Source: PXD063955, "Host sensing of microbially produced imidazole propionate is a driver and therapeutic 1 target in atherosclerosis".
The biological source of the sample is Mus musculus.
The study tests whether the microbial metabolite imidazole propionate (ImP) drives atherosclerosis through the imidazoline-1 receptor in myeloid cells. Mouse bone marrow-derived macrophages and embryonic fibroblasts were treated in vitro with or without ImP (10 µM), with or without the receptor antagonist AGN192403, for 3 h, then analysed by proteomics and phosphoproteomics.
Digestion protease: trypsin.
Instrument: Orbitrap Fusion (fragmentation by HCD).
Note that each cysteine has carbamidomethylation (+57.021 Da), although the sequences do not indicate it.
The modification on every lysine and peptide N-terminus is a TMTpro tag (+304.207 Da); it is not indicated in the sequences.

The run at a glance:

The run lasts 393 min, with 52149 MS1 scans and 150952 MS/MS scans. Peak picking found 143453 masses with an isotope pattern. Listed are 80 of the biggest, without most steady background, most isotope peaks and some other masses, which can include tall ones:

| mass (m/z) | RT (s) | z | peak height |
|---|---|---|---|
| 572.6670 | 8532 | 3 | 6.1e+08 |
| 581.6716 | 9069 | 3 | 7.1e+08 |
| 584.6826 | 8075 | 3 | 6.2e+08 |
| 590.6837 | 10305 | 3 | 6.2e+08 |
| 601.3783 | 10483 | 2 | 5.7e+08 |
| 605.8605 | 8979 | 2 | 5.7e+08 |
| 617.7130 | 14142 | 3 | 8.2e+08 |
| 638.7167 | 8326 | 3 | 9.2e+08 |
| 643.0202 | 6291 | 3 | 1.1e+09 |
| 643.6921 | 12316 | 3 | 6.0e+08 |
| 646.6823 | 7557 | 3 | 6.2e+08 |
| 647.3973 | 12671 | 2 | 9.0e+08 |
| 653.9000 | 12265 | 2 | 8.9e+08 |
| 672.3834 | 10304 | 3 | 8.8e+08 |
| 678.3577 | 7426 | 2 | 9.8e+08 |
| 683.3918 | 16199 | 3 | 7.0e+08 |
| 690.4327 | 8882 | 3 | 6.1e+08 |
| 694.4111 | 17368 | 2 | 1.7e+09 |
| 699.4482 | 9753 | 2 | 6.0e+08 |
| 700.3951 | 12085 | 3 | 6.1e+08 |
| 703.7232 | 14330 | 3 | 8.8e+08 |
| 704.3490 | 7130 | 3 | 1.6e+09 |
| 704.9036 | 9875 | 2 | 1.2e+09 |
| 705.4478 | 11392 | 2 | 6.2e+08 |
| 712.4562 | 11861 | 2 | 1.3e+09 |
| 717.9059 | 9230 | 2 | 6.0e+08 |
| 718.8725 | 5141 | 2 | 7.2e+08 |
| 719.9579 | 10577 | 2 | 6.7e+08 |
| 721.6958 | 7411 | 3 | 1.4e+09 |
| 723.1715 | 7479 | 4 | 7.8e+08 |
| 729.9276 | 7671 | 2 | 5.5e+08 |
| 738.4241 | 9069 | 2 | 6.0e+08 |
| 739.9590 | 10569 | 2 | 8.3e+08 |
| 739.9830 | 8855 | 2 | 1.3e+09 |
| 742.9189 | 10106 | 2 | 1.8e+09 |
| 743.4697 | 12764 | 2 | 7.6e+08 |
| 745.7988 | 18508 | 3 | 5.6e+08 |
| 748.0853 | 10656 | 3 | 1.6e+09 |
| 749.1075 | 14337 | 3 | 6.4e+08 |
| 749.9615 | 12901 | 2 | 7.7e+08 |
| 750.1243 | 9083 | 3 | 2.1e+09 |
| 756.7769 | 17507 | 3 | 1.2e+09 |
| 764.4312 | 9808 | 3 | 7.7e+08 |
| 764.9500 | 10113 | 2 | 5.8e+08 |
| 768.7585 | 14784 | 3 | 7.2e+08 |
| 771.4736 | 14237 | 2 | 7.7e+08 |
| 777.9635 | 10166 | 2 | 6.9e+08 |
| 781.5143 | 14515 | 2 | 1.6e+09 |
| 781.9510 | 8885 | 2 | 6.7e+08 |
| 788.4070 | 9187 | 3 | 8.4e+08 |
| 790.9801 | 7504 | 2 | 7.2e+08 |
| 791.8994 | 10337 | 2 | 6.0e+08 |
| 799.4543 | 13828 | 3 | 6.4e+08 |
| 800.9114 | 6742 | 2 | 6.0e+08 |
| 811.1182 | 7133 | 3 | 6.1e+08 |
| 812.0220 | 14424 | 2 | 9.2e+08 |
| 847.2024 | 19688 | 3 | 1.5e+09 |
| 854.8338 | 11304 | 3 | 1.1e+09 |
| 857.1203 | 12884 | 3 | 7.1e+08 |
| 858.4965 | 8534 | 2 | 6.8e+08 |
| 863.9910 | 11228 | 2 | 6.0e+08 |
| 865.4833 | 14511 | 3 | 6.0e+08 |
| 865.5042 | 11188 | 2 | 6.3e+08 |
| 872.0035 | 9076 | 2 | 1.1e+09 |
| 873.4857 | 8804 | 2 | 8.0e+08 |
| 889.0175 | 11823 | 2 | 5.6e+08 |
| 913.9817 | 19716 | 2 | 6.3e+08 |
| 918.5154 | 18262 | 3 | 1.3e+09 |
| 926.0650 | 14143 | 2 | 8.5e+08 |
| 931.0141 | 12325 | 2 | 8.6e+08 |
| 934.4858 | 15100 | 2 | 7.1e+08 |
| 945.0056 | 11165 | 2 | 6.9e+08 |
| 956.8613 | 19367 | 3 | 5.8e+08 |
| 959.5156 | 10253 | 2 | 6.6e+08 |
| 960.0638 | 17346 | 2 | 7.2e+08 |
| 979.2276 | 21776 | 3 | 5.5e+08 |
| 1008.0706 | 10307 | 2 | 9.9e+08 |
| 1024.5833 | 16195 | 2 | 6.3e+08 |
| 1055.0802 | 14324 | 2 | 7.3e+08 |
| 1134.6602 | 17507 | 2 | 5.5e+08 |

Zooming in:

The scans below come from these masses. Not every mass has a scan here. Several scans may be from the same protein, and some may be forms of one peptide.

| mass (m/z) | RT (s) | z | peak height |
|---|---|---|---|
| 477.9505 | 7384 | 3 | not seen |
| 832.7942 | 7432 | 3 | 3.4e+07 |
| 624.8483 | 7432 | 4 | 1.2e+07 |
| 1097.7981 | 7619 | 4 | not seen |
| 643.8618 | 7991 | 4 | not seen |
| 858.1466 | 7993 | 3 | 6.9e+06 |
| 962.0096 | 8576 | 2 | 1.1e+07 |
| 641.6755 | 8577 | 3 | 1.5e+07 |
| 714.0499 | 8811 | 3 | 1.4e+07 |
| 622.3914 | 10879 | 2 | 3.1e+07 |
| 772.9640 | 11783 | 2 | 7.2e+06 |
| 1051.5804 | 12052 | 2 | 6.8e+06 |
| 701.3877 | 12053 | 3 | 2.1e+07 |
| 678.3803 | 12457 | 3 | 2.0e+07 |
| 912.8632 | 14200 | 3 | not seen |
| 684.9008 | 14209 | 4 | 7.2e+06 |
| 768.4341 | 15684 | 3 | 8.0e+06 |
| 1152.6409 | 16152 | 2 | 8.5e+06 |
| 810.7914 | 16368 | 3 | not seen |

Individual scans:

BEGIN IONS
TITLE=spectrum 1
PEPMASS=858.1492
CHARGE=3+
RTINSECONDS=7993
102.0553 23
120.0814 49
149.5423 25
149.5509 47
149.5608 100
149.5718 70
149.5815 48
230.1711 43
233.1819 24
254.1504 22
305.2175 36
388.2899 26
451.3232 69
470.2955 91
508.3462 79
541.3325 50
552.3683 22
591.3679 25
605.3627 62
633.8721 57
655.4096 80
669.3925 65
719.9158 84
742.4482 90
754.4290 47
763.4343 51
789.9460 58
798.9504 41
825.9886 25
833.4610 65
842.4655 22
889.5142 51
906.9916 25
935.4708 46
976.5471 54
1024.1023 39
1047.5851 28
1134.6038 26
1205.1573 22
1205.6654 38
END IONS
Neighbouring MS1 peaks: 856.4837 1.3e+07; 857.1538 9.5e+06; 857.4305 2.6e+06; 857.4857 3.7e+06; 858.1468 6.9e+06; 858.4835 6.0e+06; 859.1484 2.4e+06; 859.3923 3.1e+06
Matched peaks: y1 451.32, y2 508.35, y3 655.41, y4 742.45, y5 889.51, y6 976.55, y7 1047.59, b3(2+) 470.30, b5(2+) 541.33, b6(2+) 605.36, b7(2+) 633.87, b8(2+) 669.39, b9(2+) 719.92, b10(2+) 763.43, b11(2+) 798.95, b12(2+) 842.47, b10-H2O(2+) 754.43, b11-H2O(2+) 789.95, b12-H2O(2+) 833.46, b13-H2O(2+) 906.99, imm F 120.08, intact tag 305.22
Candidate peptides:
1. KSDAAQGATSASFSFGK, probability 0.99

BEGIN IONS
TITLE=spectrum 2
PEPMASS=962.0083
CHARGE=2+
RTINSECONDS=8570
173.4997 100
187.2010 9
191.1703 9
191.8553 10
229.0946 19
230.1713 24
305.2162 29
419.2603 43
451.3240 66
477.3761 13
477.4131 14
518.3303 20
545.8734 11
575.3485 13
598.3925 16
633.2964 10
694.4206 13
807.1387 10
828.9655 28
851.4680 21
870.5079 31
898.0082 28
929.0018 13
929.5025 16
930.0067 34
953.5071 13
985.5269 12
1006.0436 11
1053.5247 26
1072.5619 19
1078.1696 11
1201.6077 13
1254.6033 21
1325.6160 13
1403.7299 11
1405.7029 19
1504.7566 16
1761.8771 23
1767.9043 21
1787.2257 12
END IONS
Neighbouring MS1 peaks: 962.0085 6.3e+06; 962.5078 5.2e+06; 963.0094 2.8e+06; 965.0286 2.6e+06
Matched peaks: y1 451.32, y2 598.39, y6 870.51, y7 985.53, y8 1072.56, y9 1201.61, y11 1405.70, y12 1504.76, b1 419.26, b2 518.33, b3 575.35, b5 851.47, b7 1053.52, b10 1254.60, precursor-NH3(2+) 953.51, intact tag 305.22
Candidate peptides:
1. NVGFESDSGGAFK, probability 0.99

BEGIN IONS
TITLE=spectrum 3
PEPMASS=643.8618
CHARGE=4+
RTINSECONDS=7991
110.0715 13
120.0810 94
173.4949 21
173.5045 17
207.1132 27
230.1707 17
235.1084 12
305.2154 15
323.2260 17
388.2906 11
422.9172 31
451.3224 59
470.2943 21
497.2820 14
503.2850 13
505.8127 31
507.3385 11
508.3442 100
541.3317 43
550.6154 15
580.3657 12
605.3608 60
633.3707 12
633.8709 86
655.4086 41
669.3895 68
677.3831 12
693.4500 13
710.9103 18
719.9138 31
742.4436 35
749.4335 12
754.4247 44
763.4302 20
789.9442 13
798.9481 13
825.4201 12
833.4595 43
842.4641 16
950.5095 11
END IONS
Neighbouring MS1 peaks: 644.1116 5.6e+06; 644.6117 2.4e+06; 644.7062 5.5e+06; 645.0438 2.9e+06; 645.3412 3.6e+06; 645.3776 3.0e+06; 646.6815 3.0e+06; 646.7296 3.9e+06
The same neutral mass as scan 1, at another charge and at about the same time. Recurring here: that scan's b9(2+), b10(2+), b11(2+), b12(2+), y1, y2, y3 and y4.
Matched peaks: y1 451.32, y2 508.34, y3 655.41, y4 742.44, b3(2+) 470.29, b4(2+) 505.81, b5(2+) 541.33, b6(2+) 605.36, b7(2+) 633.87, b8(2+) 669.39, b9(2+) 719.91, b10(2+) 763.43, b11(2+) 798.95, b12(2+) 842.46, b9-H2O(2+) 710.91, b10-H2O(2+) 754.42, b11-H2O(2+) 789.94, b12-H2O(2+) 833.46, b14-H2O(2+) 950.51, int. SF-CO 207.11, int. SF 235.11, imm F 120.08, intact tag 305.22
Candidate peptides:
1. KSDAAQGATSASFSFGK, probability 0.99

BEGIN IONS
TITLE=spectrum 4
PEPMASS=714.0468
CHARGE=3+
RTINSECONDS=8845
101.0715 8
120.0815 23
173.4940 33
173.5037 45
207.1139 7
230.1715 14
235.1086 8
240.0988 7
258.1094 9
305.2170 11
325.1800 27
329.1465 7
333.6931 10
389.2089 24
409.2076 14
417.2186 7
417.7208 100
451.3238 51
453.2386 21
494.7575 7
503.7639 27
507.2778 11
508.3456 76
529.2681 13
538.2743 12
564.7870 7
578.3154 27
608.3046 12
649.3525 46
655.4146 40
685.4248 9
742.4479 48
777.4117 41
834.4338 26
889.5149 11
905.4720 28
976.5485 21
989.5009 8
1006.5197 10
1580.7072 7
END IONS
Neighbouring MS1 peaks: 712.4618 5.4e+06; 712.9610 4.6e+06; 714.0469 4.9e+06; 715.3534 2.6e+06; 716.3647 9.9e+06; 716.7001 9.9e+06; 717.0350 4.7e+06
Against scan 3, the neutral mass is about 432.30 Da lighter. The peaks in common include scan 3's y1, y2, y3 and y4.
Matched peaks: y1 451.32, y2 508.35, y3 655.41, y4 742.45, y5 889.51, y6 976.55, b2 507.28, b3 578.32, b4 649.35, b5 777.41, b6 834.43, b7 905.47, b8 1006.52, b8-NH3 989.50, int. SF-CO 207.11, int. SF 235.11, int. DAA 258.11, imm Q 101.07, imm F 120.08, intact tag 305.22
Candidate peptides:
1. SDAAQGATSASFSFGK, probability 0.99

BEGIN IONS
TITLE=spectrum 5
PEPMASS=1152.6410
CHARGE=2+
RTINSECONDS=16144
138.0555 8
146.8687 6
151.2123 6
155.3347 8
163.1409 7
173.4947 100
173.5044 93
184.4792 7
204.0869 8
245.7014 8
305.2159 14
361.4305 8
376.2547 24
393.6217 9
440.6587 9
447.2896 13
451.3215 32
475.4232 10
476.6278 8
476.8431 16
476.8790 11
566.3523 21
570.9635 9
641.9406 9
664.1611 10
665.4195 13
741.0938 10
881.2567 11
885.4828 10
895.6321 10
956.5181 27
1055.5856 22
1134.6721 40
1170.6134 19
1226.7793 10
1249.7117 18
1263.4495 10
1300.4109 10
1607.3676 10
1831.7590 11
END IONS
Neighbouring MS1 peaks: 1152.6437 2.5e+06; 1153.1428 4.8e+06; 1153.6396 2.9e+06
Matched peaks: y1 451.32, y2 566.35, y3 665.42, y8 1134.67, y9 1249.71, b1 376.25, b2 447.29, b6 885.48, b7 956.52, b8 1055.59, b9 1170.61, intact tag 305.22
Candidate peptides:
1. AAFGSFAVN(deam)GPTTLVDK, probability 0.90

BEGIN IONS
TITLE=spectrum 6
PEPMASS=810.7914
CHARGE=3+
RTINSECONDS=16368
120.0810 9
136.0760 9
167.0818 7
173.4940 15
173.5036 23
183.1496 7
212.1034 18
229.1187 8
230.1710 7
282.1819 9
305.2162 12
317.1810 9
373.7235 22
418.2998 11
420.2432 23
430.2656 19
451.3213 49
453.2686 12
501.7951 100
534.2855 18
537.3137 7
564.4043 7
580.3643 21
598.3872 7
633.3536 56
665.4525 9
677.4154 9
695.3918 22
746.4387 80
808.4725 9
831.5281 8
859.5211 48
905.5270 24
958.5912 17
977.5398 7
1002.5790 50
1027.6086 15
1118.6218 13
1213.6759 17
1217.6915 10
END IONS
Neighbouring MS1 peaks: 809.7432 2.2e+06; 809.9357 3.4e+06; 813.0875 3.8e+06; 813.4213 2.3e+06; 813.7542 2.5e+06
Matched peaks: y1 451.32, y2 580.36, y3 695.39, y4 808.47, y5 905.53, y5(2+) 453.27, y6 1002.58, y6(2+) 501.80, y8 1213.68, b1 420.24, b2 534.29, b3 633.35, b4 746.44, b5 859.52, b6 958.59, b7 1118.62, b8 1217.69, a5 831.53, int. PN 212.10, int. LD 229.12, intact tag 305.22
Candidate peptides:
1. N(deam)NVLIVCVPNPPLDEK, probability 0.95

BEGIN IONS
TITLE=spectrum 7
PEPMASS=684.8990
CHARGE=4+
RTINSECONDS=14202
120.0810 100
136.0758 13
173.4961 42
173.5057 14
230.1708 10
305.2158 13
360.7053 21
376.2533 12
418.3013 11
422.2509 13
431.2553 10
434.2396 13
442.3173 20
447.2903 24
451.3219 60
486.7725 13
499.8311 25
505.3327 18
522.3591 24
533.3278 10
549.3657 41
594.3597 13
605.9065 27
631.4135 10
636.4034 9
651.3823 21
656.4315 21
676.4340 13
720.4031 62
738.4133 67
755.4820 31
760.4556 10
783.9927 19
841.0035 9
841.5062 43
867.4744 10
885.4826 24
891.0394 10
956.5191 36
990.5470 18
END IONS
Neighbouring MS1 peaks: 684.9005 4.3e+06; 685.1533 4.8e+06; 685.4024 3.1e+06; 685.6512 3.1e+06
Against scan 5, this peptide measures about 432.30 Da heavier. Recurring here: scan 5's b1, b2, b6, b7 and y1.
Matched peaks: y1 451.32, y2(2+) 442.32, y3(2+) 499.83, y4(2+) 549.37, y5(2+) 605.91, y6(2+) 656.43, y8(2+) 755.48, y9(2+) 783.99, y10(2+) 841.51, y11(2+) 891.04, b1 376.25, b2 447.29, b3 594.36, b4 651.38, b5 738.41, b6 885.48, b7 956.52, b5-H2O 720.40, b6-H2O 867.47, imm F 120.08, intact tag 305.22
Candidate peptides:
1. AAFGSFAVN(deam)GPTTLVDKK, probability 0.98

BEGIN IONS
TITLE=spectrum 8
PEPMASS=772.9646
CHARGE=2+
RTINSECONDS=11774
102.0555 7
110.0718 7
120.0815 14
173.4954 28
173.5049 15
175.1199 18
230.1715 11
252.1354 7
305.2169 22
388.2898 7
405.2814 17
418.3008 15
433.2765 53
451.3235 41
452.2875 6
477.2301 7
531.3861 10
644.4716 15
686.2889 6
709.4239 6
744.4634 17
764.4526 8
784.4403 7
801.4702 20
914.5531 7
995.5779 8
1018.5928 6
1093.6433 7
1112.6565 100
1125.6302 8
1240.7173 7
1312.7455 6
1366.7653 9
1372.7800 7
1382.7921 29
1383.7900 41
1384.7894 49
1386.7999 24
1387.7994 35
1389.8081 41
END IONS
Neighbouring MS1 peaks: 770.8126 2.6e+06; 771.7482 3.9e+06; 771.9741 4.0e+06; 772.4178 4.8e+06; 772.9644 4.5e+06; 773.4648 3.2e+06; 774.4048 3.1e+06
Matched peaks: y1 175.12, y7 801.47, y8 914.55, y10 1112.66, b1 433.28, b4 744.46, y7-NH3 784.44, a1 405.28, precursor-NH3(2+) 764.45, intact tag 305.22
Candidate peptides:
1. QPTLPATMLIR, probability 0.90

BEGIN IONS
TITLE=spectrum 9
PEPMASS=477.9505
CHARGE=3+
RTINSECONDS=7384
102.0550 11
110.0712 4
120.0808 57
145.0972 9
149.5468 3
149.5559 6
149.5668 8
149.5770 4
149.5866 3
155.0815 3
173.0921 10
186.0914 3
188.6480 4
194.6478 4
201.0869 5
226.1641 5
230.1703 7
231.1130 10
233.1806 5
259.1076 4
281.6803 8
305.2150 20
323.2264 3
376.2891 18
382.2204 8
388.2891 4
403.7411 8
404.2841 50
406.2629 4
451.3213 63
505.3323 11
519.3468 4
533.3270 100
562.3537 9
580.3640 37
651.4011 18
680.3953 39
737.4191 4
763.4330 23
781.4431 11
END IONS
Matched peaks: y1 451.32, y1(2+) 226.16, y2 580.36, y3 651.40, b1 404.28, b2 533.33, b3 680.40, b4 781.44, y2-H2O 562.35, y2-H2O(2+) 281.68, b4-H2O 763.43, a1 376.29, a2 505.33, int. TA-CO 145.10, int. TA-H2O 155.08, int. TA 173.09, int. AE 201.09, imm E 102.06, imm F 120.08, intact tag 305.22
Candidate peptides:
1. VEFTAEK, probability 0.99

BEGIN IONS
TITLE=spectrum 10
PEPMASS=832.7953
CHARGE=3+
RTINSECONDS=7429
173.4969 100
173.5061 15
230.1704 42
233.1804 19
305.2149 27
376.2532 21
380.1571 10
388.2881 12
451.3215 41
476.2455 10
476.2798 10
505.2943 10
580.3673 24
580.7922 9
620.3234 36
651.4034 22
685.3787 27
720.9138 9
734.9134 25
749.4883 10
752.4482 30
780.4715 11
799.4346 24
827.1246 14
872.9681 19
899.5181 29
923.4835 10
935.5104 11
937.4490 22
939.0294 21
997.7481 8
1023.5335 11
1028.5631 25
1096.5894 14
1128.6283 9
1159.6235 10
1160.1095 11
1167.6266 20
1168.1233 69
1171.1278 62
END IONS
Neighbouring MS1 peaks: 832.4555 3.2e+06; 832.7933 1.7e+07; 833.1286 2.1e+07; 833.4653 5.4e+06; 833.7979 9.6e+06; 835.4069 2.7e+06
Against scan 9, this peptide measures about 1064.53 Da heavier. Shared peaks include scan 9's y1, y2 and y3.
Matched peaks: y1 451.32, y2 580.37, y3 651.40, y4 752.45, y5 899.52, y6 1028.56, y8(2+) 780.47, y11(2+) 939.03, b1 376.25, b2 505.29, b3 620.32, b6 937.45, b7(2+) 685.38, b8(2+) 734.91, b9(2+) 799.43, b10(2+) 872.97, b13(2+) 1023.53, precursor-NH3(3+) 827.12, intact tag 305.21
Candidate peptides:
1. AEDTSEKVEFTAEK, probability 0.99

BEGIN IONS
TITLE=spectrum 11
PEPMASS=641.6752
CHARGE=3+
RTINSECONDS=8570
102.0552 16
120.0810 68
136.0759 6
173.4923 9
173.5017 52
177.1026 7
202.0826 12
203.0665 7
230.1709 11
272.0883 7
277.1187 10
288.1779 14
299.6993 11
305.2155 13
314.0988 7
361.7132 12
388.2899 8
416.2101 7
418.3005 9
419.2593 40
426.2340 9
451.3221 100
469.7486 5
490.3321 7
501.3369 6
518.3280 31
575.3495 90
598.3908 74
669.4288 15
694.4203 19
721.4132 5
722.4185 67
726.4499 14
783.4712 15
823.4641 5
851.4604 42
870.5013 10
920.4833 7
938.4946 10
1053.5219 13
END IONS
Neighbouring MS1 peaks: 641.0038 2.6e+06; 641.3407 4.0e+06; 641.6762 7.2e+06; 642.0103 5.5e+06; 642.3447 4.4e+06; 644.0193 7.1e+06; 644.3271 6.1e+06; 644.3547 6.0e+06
Same neutral mass as scan 2, in a different charge state and at about the same time. The peaks in common include scan 2's b1, b2, b3, b5, b7, y1, y2 and y6.
Matched peaks: y1 451.32, y2 598.39, y2(2+) 299.70, y3 669.43, y4 726.45, y5 783.47, y6 870.50, b1 419.26, b2 518.33, b3 575.35, b4 722.42, b5 851.46, b6 938.49, b7 1053.52, b6-H2O 920.48, a2 490.33, a4 694.42, a5 823.46, int. SGG 202.08, int. SD 203.07, int. FE 277.12, imm E 102.06, imm F 120.08, intact tag 305.22
Candidate peptides:
1. NVGFESDSGGAFK, probability 0.99

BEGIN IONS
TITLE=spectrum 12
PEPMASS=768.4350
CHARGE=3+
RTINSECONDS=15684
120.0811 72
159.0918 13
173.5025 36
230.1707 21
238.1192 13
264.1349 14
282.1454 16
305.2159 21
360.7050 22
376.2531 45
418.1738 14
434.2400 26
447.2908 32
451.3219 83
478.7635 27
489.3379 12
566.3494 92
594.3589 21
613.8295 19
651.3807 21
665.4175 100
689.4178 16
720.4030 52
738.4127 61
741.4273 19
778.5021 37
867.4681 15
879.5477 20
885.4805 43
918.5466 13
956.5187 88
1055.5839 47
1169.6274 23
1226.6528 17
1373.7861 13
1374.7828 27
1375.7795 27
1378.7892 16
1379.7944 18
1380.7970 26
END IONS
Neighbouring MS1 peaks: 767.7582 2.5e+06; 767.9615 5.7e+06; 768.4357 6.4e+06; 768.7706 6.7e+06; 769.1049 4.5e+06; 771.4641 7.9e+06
Relative to scan 5, the neutral mass is about 0.98 Da lighter. The peaks in common include scan 5's b1, b2, b6, b7, b8, y1, y2 and y3. Moved by the same mass: scan 5's b9 to 1169.63.
Matched peaks: y1 451.32, y2 566.35, y3 665.42, y4 778.50, y5 879.55, b1 376.25, b2 447.29, b3 594.36, b4 651.38, b5 738.41, b6 885.48, b7 956.52, b8 1055.58, b9 1169.63, b10 1226.65, b5-H2O 720.40, b6-H2O 867.47, imm F 120.08, intact tag 305.22
Candidate peptides:
1. AAFGSFAVNGPTTLVDK, probability 0.99

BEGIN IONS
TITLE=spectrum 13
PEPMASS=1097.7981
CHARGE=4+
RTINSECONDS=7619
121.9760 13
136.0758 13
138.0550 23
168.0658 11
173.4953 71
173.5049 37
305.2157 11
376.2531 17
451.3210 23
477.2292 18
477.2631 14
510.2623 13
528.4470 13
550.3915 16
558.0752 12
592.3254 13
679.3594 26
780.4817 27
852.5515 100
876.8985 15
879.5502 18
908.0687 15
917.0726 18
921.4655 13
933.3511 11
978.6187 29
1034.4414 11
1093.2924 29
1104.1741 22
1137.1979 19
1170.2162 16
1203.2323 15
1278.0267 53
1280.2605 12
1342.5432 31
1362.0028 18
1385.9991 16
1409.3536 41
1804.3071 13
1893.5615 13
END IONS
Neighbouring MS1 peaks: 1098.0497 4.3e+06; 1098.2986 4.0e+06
Matched peaks: y1 451.32, y2 550.39, y4 780.48, y5 879.55, y6 978.62, y10(2+) 852.55, y11(2+) 917.07, b1 376.25, b3 592.33, b4 679.36, b15(2+) 876.90, b18(2+) 1034.44, b22(2+) 1278.03, b23(2+) 1342.54, b26(3+) 1104.17, b27(3+) 1137.20, b28(3+) 1170.22, b29(3+) 1203.23, y11-H2O(2+) 908.07, precursor-NH3(4+) 1093.29, intact tag 305.22
Candidate peptides:
1. ASESPAGGGSSECRDGEEEENDEPPKVVVTEVK via the M+1 peak, probability 0.90

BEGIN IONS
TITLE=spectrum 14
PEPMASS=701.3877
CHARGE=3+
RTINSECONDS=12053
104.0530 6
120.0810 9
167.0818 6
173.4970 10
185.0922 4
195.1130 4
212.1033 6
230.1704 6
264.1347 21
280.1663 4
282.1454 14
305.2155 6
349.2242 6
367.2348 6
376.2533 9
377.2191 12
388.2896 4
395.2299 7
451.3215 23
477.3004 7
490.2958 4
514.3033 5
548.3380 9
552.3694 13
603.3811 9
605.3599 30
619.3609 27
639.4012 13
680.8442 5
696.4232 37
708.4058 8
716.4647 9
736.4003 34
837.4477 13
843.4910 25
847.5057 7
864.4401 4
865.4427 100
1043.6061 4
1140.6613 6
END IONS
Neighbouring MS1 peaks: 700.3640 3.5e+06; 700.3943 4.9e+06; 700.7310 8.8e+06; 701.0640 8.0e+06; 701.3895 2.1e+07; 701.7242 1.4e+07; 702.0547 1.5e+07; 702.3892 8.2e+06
Matched peaks: y1 451.32, y2 552.37, y3 639.40, y4 696.42, y5 843.49, y7 1043.61, y8 1140.66, y9(2+) 619.36, b1 376.25, b2 477.30, b3 548.34, b4 605.36, b5 736.40, b6 865.44, a5 708.41, a6 837.45, int. PS-H2O 167.08, int. PS 185.09, int. PP 195.11, int. PPS-H2O 264.13, int. PPS 282.15, int. PPSL 395.23, imm M 104.05, imm F 120.08, intact tag 305.22
Candidate peptides:
1. ATAGMEPPSLFGSTK, probability 0.99

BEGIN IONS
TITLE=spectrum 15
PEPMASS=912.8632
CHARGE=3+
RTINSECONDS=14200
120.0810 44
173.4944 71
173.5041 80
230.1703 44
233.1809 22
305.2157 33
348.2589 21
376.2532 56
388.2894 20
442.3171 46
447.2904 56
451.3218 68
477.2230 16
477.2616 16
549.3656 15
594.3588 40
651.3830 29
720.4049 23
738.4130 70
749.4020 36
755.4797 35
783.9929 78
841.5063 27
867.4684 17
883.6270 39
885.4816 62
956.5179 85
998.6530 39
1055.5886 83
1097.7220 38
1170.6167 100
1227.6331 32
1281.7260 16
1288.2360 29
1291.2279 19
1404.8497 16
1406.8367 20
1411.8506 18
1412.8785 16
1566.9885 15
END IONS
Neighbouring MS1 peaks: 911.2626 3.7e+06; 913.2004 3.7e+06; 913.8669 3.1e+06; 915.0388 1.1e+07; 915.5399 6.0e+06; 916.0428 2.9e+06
The same neutral mass as scan 7, in a different charge state and at about the same time. The peaks in common include scan 7's b6, b7, y1, y2(2+), y4(2+), y8(2+), y9(2+) and y10(2+).
Matched peaks: y1 451.32, y2 883.63, y2(2+) 442.32, y3 998.65, y4 1097.72, y4(2+) 549.37, y8(2+) 755.48, y9 1566.99, y9(2+) 783.99, y10(2+) 841.51, b1 376.25, b2 447.29, b3 594.36, b4 651.38, b5 738.41, b6 885.48, b7 956.52, b8 1055.59, b9 1170.62, b10 1227.63, b5-H2O 720.40, b6-H2O 867.47, a1 348.26, imm F 120.08, intact tag 305.22
Candidate peptides:
1. AAFGSFAVN(deam)GPTTLVDKK, probability 0.99

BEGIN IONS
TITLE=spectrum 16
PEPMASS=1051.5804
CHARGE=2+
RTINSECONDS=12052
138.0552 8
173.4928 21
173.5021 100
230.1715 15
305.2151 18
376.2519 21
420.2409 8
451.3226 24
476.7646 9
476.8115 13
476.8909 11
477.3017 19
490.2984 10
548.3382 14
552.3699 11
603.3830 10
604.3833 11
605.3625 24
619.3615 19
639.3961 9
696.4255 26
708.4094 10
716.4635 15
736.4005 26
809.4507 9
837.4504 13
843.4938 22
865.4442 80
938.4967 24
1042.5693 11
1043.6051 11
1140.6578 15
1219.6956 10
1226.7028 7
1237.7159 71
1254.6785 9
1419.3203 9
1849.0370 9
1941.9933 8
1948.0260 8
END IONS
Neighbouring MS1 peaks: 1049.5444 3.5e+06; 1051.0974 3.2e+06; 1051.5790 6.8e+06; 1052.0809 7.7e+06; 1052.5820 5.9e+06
The same neutral mass as scan 14, in a different charge state and at about the same time. Recurring here: that scan's y1, y2, y3, y4, y5, y7, y8 and y9(2+).
Matched peaks: y1 451.32, y2 552.37, y3 639.40, y4 696.43, y5 843.49, y7 1043.61, y8 1140.66, y9 1237.72, y9(2+) 619.36, b1 376.25, b2 477.30, b3 548.34, b4 605.36, b5 736.40, b6 865.44, y9-H2O 1219.70, a5 708.41, a6 837.45, precursor-H2O(2+) 1042.57, intact tag 305.22
Candidate peptides:
1. ATAGMEPPSLFGSTK, probability 0.99

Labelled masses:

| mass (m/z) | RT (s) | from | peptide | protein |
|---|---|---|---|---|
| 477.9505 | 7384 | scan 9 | VEFTAEK | Nup50 |
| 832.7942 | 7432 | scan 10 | AEDTSEKVEFTAEK | Nup50 |
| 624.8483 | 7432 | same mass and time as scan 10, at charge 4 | AEDTSEKVEFTAEK | Nup50 |
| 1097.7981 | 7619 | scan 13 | ASESPAGGGSSECRDGEEEENDEPPKVVVTEVK via the M+1 peak | Nup50 |
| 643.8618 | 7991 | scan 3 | KSDAAQGATSASFSFGK | Nup50 |
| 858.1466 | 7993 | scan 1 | KSDAAQGATSASFSFGK | Nup50 |
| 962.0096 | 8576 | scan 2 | NVGFESDSGGAFK | Nup50 |
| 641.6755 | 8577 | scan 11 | NVGFESDSGGAFK | Nup50 |
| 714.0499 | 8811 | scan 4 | SDAAQGATSASFSFGK | Nup50 |
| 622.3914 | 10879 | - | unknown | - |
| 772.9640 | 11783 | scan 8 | QPTLPATMLIR | Nup50 |
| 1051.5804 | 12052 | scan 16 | ATAGMEPPSLFGSTK | Nup50 |
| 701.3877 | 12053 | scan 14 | ATAGMEPPSLFGSTK | Nup50 |
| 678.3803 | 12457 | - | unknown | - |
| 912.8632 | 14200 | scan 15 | AAFGSFAVN(deam)GPTTLVDKK | Nup50 |
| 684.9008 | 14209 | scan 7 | AAFGSFAVN(deam)GPTTLVDKK | Nup50 |
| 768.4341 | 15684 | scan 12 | AAFGSFAVNGPTTLVDK | Nup50 |
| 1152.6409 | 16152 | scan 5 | AAFGSFAVN(deam)GPTTLVDK | Nup50 |
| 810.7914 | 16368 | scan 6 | N(deam)NVLIVCVPNPPLDEK | Nup50 |

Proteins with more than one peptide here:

- Scans 1, 2, 3, 4, 5, 6, 7, 8, 9, 10, 11, 12, 13, 14, 15 and 16: 11 peptides of Nuclear pore complex protein Nup50 (Nup50, Q9JIH2). These scans cover residues 47-59, 110-127, 215-229, 243-273, 319-351 and 420-446 of its 466 residues.